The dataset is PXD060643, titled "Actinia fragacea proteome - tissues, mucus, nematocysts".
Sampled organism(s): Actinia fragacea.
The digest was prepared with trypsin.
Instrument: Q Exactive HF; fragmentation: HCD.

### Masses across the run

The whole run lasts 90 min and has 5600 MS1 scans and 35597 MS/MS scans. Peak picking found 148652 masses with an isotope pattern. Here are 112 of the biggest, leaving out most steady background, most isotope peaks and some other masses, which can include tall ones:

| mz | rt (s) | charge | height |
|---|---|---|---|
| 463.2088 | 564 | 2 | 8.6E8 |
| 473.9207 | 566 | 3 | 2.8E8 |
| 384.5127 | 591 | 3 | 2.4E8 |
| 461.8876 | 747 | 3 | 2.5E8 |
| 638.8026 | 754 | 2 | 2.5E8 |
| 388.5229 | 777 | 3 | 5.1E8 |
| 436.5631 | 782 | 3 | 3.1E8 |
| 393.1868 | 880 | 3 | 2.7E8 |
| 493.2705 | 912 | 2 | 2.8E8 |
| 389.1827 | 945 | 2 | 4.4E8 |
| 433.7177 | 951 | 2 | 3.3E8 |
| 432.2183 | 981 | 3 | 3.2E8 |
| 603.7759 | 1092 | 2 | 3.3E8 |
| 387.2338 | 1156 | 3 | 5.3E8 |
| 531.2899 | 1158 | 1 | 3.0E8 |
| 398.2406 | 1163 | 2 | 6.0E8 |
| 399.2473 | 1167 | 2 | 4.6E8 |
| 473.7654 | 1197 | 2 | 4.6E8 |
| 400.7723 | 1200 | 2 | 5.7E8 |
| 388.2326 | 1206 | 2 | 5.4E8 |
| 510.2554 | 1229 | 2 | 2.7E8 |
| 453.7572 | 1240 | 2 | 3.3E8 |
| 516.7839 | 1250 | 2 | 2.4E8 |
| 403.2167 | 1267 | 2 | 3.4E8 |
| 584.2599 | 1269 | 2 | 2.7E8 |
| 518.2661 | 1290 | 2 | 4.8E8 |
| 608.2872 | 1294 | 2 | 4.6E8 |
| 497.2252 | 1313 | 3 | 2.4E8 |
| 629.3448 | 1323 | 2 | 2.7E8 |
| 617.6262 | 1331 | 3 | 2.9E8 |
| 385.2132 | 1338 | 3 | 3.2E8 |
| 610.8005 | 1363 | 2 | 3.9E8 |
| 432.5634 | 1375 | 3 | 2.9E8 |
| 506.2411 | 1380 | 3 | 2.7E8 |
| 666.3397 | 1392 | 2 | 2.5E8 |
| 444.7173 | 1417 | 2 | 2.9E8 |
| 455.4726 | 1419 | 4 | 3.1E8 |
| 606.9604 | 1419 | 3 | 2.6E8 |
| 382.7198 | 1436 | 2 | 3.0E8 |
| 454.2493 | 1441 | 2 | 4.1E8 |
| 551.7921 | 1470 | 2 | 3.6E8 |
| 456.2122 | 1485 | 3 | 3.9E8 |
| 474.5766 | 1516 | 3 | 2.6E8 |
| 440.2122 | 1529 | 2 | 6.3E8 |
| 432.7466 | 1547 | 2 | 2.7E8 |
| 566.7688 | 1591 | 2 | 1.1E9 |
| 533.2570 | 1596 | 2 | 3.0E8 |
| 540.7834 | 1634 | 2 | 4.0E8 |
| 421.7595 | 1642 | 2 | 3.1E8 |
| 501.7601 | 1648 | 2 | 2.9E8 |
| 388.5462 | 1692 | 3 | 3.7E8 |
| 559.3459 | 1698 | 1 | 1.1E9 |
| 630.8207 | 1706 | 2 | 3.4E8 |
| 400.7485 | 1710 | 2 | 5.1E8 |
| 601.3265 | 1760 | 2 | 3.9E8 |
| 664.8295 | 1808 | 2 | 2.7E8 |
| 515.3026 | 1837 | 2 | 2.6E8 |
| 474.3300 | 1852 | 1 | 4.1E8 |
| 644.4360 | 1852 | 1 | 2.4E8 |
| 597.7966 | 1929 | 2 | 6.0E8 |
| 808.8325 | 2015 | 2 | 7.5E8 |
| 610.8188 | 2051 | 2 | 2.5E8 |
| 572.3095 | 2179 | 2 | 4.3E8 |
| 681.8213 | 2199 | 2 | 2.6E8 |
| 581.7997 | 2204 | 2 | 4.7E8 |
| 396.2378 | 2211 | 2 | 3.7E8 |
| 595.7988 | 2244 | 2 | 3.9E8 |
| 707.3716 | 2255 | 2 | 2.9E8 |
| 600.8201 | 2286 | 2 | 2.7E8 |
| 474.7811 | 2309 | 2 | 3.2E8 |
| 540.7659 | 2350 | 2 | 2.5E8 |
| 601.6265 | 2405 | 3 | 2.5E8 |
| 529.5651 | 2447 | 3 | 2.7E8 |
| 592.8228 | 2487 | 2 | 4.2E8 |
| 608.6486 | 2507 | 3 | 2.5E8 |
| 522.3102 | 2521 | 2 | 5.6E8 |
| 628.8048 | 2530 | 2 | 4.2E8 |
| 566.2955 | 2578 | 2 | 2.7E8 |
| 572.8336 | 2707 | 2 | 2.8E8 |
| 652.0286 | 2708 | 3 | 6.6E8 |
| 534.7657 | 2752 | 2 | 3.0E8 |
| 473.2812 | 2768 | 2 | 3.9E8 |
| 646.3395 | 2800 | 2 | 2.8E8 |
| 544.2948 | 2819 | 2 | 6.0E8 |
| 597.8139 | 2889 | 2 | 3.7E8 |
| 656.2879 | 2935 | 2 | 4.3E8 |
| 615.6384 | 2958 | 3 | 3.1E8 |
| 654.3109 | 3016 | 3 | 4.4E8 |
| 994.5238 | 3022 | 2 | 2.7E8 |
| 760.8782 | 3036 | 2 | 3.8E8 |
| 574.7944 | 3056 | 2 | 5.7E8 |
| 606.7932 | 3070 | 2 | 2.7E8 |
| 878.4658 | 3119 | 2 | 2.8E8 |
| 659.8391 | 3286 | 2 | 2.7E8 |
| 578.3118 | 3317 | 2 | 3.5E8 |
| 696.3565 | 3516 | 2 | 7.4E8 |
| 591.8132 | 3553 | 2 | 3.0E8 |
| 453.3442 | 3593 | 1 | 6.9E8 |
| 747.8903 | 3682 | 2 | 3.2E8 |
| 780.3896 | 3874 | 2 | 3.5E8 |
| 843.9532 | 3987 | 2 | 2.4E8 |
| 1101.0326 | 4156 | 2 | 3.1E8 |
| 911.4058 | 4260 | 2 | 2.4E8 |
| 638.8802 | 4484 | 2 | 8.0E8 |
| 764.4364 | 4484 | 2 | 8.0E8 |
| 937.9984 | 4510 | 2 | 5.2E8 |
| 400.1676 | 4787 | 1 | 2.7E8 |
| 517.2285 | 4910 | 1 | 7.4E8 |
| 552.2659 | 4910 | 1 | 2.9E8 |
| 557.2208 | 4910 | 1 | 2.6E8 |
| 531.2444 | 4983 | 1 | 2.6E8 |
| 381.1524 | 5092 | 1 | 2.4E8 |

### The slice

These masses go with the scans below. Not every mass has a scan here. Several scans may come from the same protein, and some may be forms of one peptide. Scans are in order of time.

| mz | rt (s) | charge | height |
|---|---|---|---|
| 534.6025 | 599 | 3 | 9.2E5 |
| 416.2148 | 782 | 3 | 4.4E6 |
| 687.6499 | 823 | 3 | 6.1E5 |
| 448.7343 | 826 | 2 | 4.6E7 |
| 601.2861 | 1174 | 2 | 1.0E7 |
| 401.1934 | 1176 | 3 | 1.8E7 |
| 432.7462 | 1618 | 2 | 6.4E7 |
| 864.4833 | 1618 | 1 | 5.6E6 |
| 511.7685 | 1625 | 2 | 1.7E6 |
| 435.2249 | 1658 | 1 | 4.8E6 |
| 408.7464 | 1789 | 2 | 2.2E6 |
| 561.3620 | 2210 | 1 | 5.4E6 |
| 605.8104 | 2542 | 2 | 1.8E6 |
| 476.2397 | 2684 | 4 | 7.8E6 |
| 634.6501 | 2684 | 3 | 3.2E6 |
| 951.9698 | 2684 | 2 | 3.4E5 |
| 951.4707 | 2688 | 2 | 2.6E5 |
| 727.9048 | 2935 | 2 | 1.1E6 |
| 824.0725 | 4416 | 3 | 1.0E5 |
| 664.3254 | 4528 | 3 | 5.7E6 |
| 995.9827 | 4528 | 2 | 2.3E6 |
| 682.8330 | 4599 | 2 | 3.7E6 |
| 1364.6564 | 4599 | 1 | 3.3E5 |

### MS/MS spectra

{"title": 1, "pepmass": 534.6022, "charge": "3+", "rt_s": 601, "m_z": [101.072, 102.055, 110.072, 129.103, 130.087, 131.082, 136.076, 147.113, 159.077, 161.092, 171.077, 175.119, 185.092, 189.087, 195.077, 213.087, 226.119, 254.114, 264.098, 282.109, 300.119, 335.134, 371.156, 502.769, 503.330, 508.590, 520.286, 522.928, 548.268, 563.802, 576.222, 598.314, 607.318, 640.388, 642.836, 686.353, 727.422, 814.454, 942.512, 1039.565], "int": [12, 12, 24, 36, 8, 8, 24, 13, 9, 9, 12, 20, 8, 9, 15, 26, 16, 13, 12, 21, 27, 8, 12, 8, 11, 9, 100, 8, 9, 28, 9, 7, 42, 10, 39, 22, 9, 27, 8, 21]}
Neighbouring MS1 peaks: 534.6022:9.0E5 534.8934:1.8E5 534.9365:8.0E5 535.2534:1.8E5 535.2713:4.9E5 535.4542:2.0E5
Assignments: 101.072 = immonium Q; 102.055 = a_1; 110.072 = immonium H; 131.082 = internal SA-28; 159.077 = internal SA; 161.092 = internal TS-28; 171.077 = internal TS-18; 175.119 = y_1; 185.092 = internal SP; 189.087 = internal TS; 213.087 = b_2-18; 226.119 = internal PQ; 300.119 = b_3-18; 371.156 = b_4-18; 503.330 = y_4; 520.286 = y_9^2+; 563.802 = y_10^2+; 598.314 = y_11-18^2+; 607.318 = y_11^2+; 640.388 = y_5; 642.836 = y_12^2+; 686.353 = y_13^2+; 727.422 = y_6; 814.454 = y_7; 942.512 = y_8; 1039.565 = y_9
Likeliest peptide: (ac)-STSASSPQSSHSLKR
Confidence: high, 99%

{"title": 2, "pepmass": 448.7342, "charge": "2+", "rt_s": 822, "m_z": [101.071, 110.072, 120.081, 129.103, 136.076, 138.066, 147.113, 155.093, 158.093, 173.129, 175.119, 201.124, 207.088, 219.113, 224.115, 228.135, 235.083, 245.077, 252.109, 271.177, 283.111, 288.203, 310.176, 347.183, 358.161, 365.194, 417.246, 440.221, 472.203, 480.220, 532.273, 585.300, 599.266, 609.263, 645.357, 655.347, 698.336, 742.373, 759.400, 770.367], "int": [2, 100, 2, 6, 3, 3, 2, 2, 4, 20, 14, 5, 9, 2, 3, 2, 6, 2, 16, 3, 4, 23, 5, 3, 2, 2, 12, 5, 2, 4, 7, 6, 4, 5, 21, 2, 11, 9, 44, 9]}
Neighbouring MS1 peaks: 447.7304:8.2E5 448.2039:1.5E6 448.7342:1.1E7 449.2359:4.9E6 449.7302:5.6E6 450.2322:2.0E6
Assignments: 110.072 = immonium H; 158.093 = y_1-17; 175.119 = y_1; 224.115 = a_2; 228.135 = internal NL; 235.083 = b_2-17; 245.077 = internal DE; 252.109 = b_2; 271.177 = y_2-17; 288.203 = y_2; 347.183 = b_3-18; 358.161 = internal LDE; 365.194 = b_3; 417.246 = y_3; 440.221 = p-17^2+; 472.203 = internal NLDE; 480.220 = b_4; 532.273 = y_4; 609.263 = b_5; 645.357 = y_5; 742.373 = y_6-17; 759.400 = y_6
Likeliest peptide: HNLDEIR
Confidence: high, 99%

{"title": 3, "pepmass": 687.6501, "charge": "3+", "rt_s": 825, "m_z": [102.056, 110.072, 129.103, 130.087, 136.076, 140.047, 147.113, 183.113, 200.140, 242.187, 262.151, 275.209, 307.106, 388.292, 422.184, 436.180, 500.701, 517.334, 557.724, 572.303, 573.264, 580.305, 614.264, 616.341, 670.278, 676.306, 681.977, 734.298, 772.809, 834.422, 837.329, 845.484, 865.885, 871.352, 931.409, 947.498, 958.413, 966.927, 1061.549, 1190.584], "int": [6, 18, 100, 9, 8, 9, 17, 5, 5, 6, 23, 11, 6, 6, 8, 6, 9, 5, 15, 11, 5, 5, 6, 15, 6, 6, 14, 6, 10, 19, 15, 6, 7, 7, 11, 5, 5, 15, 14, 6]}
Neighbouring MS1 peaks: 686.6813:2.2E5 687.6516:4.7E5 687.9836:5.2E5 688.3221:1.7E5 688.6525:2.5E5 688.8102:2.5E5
Assignments: 102.056 = immonium E; 110.072 = immonium H; 129.103 = y_1-18; 130.087 = y_1-17; 147.113 = y_1; 183.113 = b_2-17; 200.140 = b_2; 242.187 = internal LK; 275.209 = y_2; 388.292 = y_3; 436.180 = b_7^2+; 500.701 = b_8^2+; 517.334 = y_4; 557.724 = b_9^2+; 614.264 = b_10^2+; 681.977 = p-17^3+; 734.298 = b_6; 772.809 = b_13^2+; 834.422 = y_7; 837.329 = b_14^2+; 865.885 = y_14^2+; 871.352 = b_7; 931.409 = y_15^2+; 947.498 = y_8; 958.413 = y_16-17^2+; 966.927 = y_16^2+; 1061.549 = y_9; 1190.584 = y_10
Likeliest peptide: KAMNEC(cam)HENLSDDELKK
Confidence: high, 99%

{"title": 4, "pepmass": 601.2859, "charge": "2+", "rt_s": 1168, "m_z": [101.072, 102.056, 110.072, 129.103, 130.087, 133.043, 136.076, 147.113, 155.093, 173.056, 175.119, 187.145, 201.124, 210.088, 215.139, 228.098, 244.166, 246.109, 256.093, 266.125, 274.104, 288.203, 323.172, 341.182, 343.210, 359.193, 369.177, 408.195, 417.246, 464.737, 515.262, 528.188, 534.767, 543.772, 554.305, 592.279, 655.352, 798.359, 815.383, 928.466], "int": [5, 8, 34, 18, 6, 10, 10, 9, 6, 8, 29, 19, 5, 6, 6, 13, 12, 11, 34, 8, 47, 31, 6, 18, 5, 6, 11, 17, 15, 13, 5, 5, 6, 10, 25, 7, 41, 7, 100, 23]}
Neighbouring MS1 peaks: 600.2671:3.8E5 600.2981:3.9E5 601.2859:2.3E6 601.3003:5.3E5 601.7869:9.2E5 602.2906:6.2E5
Assignments: 102.056 = immonium E; 110.072 = immonium H; 133.043 = immonium C(cam); 173.056 = b_2; 175.119 = y_1; 187.145 = internal TI-28; 215.139 = internal TI; 246.109 = a_3; 256.093 = b_3-18; 274.104 = b_3; 288.203 = y_2; 369.177 = b_4-18; 408.195 = y_6^2+; 417.246 = y_3; 464.737 = y_7^2+; 515.262 = y_8^2+; 528.188 = internal C(cam)THE; 534.767 = y_9-18^2+; 543.772 = y_9^2+; 554.305 = y_4; 592.279 = p-18^2+; 655.352 = y_5; 798.359 = y_6-17; 815.383 = y_6; 928.466 = y_7
Likeliest peptide: N(deam)GTIC(cam)THELR
Confidence: high, 99%

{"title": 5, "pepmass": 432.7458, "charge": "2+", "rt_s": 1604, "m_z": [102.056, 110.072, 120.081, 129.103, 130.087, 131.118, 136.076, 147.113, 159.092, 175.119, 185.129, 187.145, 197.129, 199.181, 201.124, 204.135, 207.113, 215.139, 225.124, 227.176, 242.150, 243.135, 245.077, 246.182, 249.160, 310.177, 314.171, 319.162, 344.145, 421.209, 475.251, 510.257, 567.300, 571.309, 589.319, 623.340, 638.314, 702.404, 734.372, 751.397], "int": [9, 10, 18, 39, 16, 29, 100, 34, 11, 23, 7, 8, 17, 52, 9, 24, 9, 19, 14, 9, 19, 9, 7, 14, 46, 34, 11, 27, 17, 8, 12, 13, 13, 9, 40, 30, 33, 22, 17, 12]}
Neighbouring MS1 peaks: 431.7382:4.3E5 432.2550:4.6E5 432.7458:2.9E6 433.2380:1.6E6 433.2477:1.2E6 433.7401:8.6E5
Assignments: 102.056 = immonium E; 129.103 = y_1-18; 130.087 = y_1-17; 136.076 = immonium Y; 147.113 = y_1; 225.124 = b_2-17; 242.150 = b_2; 310.177 = y_2; 314.171 = internal LAE; 421.209 = y_3-18; 510.257 = y_4; 623.340 = y_5; 734.372 = y_6-17; 751.397 = y_6
Likeliest peptide: LQLAEYK
Confidence: high, 99%

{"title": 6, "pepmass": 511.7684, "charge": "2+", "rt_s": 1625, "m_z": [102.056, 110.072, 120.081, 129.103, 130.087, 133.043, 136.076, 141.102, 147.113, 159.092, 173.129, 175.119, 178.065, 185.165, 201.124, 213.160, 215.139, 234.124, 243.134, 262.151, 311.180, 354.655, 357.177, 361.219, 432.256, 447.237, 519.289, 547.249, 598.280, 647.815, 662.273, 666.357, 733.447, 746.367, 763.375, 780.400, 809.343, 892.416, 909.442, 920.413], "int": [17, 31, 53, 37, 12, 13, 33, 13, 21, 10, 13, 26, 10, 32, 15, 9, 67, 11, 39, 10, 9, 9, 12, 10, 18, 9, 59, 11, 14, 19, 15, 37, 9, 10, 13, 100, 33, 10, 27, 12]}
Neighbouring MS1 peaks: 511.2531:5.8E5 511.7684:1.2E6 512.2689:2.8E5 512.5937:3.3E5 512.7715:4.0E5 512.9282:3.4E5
Assignments: 102.056 = immonium E; 120.081 = immonium F; 175.119 = y_1; 215.139 = a_2; 243.134 = b_2; 262.151 = y_2; 357.177 = b_3; 361.219 = y_3; 432.256 = y_4; 519.289 = y_5; 666.357 = y_6; 763.375 = y_7-17; 780.400 = y_7; 892.416 = y_8-17; 909.442 = y_8
Likeliest peptide: LENFSAVSR
Confidence: high, 99%

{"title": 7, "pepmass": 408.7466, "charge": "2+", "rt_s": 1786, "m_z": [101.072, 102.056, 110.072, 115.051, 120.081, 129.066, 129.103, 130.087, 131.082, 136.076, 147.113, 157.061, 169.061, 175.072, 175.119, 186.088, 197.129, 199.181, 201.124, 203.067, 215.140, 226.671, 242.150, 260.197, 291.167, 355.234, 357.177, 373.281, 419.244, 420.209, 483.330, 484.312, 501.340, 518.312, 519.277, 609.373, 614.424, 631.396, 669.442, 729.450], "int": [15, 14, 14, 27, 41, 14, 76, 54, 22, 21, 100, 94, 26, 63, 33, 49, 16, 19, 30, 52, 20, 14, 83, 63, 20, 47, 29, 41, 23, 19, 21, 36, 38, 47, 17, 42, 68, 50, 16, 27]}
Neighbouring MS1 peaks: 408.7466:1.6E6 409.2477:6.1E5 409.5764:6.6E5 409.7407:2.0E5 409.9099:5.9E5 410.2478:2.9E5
Assignments: 101.072 = immonium Q; 129.103 = y_1-18; 130.087 = y_1-17; 147.113 = y_1; 175.072 = a_2; 203.067 = b_2; 260.197 = y_2; 355.234 = internal IQI; 357.177 = internal DIQ; 373.281 = y_3; 483.330 = y_4-18; 484.312 = y_4-17; 501.340 = y_4; 614.424 = y_5; 729.450 = y_6
Likeliest peptide: SDIQILK
Confidence: high, 99%

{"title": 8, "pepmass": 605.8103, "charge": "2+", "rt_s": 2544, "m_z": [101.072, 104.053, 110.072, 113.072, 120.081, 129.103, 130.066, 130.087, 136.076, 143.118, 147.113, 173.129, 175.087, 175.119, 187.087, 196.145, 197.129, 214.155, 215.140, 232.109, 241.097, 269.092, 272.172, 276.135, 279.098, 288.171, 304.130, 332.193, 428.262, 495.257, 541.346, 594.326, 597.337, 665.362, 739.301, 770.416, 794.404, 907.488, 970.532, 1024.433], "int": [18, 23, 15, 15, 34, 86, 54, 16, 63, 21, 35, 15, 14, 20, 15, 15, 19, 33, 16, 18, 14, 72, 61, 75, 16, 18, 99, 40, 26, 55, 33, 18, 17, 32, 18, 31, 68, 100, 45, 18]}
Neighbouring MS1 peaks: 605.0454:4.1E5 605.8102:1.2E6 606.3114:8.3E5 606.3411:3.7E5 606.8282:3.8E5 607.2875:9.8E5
Assignments: no ion series assigned
Likeliest peptide: unidentified

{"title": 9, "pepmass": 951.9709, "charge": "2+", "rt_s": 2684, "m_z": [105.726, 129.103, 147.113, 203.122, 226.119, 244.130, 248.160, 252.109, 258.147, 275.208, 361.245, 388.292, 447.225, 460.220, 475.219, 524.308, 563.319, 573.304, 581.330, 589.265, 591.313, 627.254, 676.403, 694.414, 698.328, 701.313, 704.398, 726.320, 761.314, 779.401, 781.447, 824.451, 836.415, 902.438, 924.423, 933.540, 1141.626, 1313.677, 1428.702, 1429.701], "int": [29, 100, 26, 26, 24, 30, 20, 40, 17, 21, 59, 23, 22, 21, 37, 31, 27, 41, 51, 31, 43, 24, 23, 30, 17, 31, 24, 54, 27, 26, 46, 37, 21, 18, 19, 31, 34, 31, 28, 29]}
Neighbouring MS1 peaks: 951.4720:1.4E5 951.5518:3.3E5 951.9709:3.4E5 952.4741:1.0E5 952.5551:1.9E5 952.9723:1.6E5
Assignments: 129.103 = y_1-18; 147.113 = y_1; 203.122 = a_2; 275.208 = y_2; 388.292 = y_3; 589.265 = b_5; 761.314 = b_7; 824.451 = y_7; 836.415 = y_15^2+; 1141.626 = y_10; 1313.677 = y_12; 1428.702 = y_13; 1429.701 = y_13 iso1
Likeliest peptide: VMDKDGDGFISFSDLKK as its M+1 isotope
Confidence: high, 99%

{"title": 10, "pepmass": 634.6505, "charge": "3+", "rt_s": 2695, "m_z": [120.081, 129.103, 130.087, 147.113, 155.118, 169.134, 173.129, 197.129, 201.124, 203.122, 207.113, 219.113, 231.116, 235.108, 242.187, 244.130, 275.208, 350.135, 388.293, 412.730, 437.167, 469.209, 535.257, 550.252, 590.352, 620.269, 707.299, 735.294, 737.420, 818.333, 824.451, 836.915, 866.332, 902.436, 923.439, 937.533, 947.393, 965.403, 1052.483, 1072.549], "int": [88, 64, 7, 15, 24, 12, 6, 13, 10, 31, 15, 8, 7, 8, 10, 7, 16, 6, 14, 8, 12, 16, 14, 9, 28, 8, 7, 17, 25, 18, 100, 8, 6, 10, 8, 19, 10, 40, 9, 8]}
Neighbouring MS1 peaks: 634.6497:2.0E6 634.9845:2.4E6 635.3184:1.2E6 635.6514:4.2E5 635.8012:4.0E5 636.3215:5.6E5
Assignments: 120.081 = immonium F; 129.103 = y_1-18; 130.087 = y_1-17; 147.113 = y_1; 173.129 = internal IS-28; 201.124 = internal IS; 203.122 = a_2; 207.113 = internal SF-28; 231.116 = b_2; 235.108 = internal SF; 242.187 = internal LK; 244.130 = internal DK; 275.208 = y_2; 350.135 = internal FSD; 388.293 = y_3; 412.730 = y_7^2+; 437.167 = internal SFSD; 590.352 = y_5; 737.420 = y_6; 818.333 = b_8; 824.451 = y_7; 937.533 = y_8; 947.393 = b_9-18; 965.403 = b_9
Likeliest peptide: VMDKDGDGFISFSDLKK
Confidence: high, 99%

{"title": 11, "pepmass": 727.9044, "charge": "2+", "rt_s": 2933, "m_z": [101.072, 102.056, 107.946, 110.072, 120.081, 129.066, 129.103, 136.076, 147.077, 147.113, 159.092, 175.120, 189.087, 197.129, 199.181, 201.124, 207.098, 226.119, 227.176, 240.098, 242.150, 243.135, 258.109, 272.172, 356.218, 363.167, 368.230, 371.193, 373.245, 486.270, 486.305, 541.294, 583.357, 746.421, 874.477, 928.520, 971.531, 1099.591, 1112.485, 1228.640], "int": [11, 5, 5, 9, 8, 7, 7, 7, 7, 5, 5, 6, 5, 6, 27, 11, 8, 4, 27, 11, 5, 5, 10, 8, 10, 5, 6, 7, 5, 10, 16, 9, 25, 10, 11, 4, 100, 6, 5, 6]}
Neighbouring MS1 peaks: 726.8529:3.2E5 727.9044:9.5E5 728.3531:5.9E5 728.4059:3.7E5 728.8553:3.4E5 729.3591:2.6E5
Assignments: 101.072 = immonium Q; 102.056 = immonium E; 129.066 = internal GA; 136.076 = immonium Y; 175.120 = y_1; 199.181 = a_2; 226.119 = internal QP; 227.176 = b_2; 240.098 = internal EQ-18; 243.135 = internal LE; 258.109 = internal EQ; 272.172 = y_2; 356.218 = b_3; 368.230 = y_3-17; 371.193 = internal LEQ; 486.270 = y_9^2+; 486.305 = y_4; 541.294 = y_10-18^2+; 583.357 = y_5; 746.421 = y_6; 874.477 = y_8; 971.531 = y_9; 1099.591 = y_10; 1228.640 = y_11
Likeliest peptide: LLEQPGAYPTLPR
Confidence: high, 99%

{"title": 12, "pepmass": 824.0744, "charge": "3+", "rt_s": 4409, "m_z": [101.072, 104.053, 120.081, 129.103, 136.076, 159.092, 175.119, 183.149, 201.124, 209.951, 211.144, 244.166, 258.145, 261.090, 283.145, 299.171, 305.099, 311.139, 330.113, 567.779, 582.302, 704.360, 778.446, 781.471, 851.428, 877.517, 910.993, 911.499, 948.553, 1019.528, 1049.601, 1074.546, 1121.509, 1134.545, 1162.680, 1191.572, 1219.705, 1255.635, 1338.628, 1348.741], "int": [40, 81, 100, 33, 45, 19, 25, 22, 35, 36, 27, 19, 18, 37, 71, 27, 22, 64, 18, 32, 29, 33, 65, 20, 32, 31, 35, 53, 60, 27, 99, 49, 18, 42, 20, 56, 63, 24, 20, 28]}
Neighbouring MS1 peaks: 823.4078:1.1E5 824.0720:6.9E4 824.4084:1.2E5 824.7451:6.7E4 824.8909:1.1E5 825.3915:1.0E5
Assignments: 101.072 = immonium Q; 104.053 = immonium M; 129.103 = y_1-18; 305.099 = b_2; 910.993 = y_16^2+; 911.499 = y_16^2+ iso1; 1074.546 = y_19-18^2+; 1255.635 = y_11
Likeliest peptide: (ac)-MMESEPLIELTGIQVHDSDRK
Confidence: low, 60%
Could also be: something else [low, 40%]

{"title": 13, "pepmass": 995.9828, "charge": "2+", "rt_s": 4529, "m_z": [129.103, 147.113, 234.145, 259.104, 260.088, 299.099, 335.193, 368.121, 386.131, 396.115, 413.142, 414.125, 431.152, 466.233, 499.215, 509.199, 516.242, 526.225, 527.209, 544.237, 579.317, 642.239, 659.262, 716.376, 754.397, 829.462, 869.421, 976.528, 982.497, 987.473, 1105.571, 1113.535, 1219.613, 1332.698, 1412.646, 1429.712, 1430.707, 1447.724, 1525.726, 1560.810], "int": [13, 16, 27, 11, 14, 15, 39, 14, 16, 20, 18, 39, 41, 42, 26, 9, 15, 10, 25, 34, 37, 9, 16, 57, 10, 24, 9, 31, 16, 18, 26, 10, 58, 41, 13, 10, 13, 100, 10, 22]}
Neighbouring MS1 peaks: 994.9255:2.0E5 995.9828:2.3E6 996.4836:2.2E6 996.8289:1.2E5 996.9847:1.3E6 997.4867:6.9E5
Assignments: 129.103 = y_1-18; 147.113 = y_1; 234.145 = y_2; 259.104 = internal SGN; 260.088 = b_3; 299.099 = b_4-18; 335.193 = y_3; 413.142 = b_5-18; 414.125 = b_5-17; 431.152 = b_5; 466.233 = y_4; 516.242 = a_6; 526.225 = b_6-18; 527.209 = b_6-17; 544.237 = b_6; 579.317 = y_5; 642.239 = b_7-17; 659.262 = b_7; 716.376 = y_6; 829.462 = y_7; 976.528 = y_8; 987.473 = p-17^2+; 1105.571 = y_9; 1219.613 = y_10; 1332.698 = y_11; 1412.646 = b_13; 1429.712 = y_12-18; 1430.707 = y_12-17; 1447.724 = y_12; 1525.726 = b_14; 1560.810 = y_13
Likeliest peptide: DGSGNIDLNEFLHLMTSK
Confidence: high, 99%

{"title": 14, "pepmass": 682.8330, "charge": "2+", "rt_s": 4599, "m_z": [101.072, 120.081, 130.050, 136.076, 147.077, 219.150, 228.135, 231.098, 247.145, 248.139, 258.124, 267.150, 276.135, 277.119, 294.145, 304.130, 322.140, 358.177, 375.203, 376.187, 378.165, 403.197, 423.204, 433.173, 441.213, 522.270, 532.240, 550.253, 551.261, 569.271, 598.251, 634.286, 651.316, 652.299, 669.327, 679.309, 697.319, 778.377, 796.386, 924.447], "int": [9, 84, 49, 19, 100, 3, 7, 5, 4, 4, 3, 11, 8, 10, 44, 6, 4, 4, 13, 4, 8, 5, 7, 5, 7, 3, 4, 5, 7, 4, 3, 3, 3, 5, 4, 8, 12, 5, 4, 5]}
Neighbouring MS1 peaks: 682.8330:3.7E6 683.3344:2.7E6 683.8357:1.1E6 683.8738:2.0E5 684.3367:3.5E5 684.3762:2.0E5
Assignments: 101.072 = immonium Q; 120.081 = immonium F; 130.050 = y_1-17; 136.076 = immonium Y; 147.077 = y_1; 219.150 = internal FV-28; 228.135 = internal VQ; 231.098 = internal TE; 247.145 = internal FV; 276.135 = y_2-18; 277.119 = y_2-17; 294.145 = y_2; 304.130 = internal GYT-18; 322.140 = internal GYT; 358.177 = internal EFV-18; 375.203 = internal FVQ; 376.187 = internal EFV; 378.165 = internal TEF; 403.197 = b_4-18; 423.204 = y_3-18; 441.213 = y_3; 522.270 = internal FVQF; 532.240 = b_5-18; 550.253 = b_5; 551.261 = y_4-18; 569.271 = y_4; 651.316 = y_5-17; 669.327 = a_6; 679.309 = b_6-18; 697.319 = b_6; 778.377 = b_7-18; 796.386 = b_7; 924.447 = b_8
Likeliest peptide: VGYTEFVQFFQ
Confidence: high, 99%

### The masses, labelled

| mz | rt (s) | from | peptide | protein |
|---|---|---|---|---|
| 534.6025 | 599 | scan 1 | (ac)-STSASSPQSSHSLKR | Coiled-coil domain-containing protein CG32809-like isoform X3 (A0A6P8IMI1) |
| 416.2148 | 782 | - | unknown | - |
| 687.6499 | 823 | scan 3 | KAMNEC(cam)HENLSDDELKK | Calmodulin-like isoform X1 (A0A6P8J5S5) |
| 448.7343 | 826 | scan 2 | HNLDEIR | Calmodulin-like isoform X1 (A0A6P8J5S5) |
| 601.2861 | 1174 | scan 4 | N(deam)GTIC(cam)THELR | Calmodulin-like isoform X1 (A0A6P8J5S5) |
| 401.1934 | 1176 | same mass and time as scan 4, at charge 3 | N(deam)GTIC(cam)THELR | Calmodulin-like isoform X1 (A0A6P8J5S5) |
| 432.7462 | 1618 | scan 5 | LQLAEYK | Calmodulin-like isoform X1 (A0A6P8J5S5) |
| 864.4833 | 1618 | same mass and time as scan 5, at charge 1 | LQLAEYK | Calmodulin-like isoform X1 (A0A6P8J5S5) |
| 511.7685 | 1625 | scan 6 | LENFSAVSR | Coiled-coil domain-containing protein CG32809-like isoform X3 (A0A6P8IMI1) |
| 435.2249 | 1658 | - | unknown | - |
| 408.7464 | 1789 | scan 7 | SDIQILK | Coiled-coil domain-containing protein CG32809-like isoform X3 (A0A6P8IMI1) |
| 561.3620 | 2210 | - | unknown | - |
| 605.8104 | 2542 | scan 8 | unknown | - |
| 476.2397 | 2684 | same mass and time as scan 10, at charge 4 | VMDKDGDGFISFSDLKK | Calmodulin-like isoform X1 (A0A6P8J5S5) |
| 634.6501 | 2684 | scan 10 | VMDKDGDGFISFSDLKK | Calmodulin-like isoform X1 (A0A6P8J5S5) |
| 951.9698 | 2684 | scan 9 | VMDKDGDGFISFSDLKK as its M+1 isotope | Calmodulin-like isoform X1 (A0A6P8J5S5) |
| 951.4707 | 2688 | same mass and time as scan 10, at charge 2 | VMDKDGDGFISFSDLKK | Calmodulin-like isoform X1 (A0A6P8J5S5) |
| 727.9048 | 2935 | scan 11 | LLEQPGAYPTLPR | Coiled-coil domain-containing protein CG32809-like isoform X3 (A0A6P8IMI1) |
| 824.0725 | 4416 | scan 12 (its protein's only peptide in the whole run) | (ac)-MMESEPLIELTGIQVHDSDRK (uncertain) | Protein NDRG4-like (A0A6P8HQ02), if the peptide is right (rests on one peptide) |
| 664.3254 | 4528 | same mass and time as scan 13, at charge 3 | DGSGNIDLNEFLHLMTSK | Calmodulin-like isoform X1 (A0A6P8J5S5) |
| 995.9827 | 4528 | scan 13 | DGSGNIDLNEFLHLMTSK | Calmodulin-like isoform X1 (A0A6P8J5S5) |
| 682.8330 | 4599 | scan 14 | VGYTEFVQFFQ | Calmodulin-like isoform X1 (A0A6P8J5S5) |
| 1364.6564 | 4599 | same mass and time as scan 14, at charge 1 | VGYTEFVQFFQ | Calmodulin-like isoform X1 (A0A6P8J5S5) |

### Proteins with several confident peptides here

- Scans 1, 6, 7 and 11: 4 peptides of Coiled-coil domain-containing protein CG32809-like isoform X3 (LOC116302944, A0A6P8IMI1, Actinia tenebrosa). These scans cover residues 2-16, 150-162, 529-537 and 565-571 of its 800 residues.
- Scans 2, 3, 4, 5, 9, 10, 13 and 14: 7 peptides of Calmodulin-like isoform X1 (LOC116309065, A0A6P8J5S5, Actinia tenebrosa). These scans cover residues 45-51, 62-71, 96-113, 116-122, 127-159 and 172-182 of its 185 residues.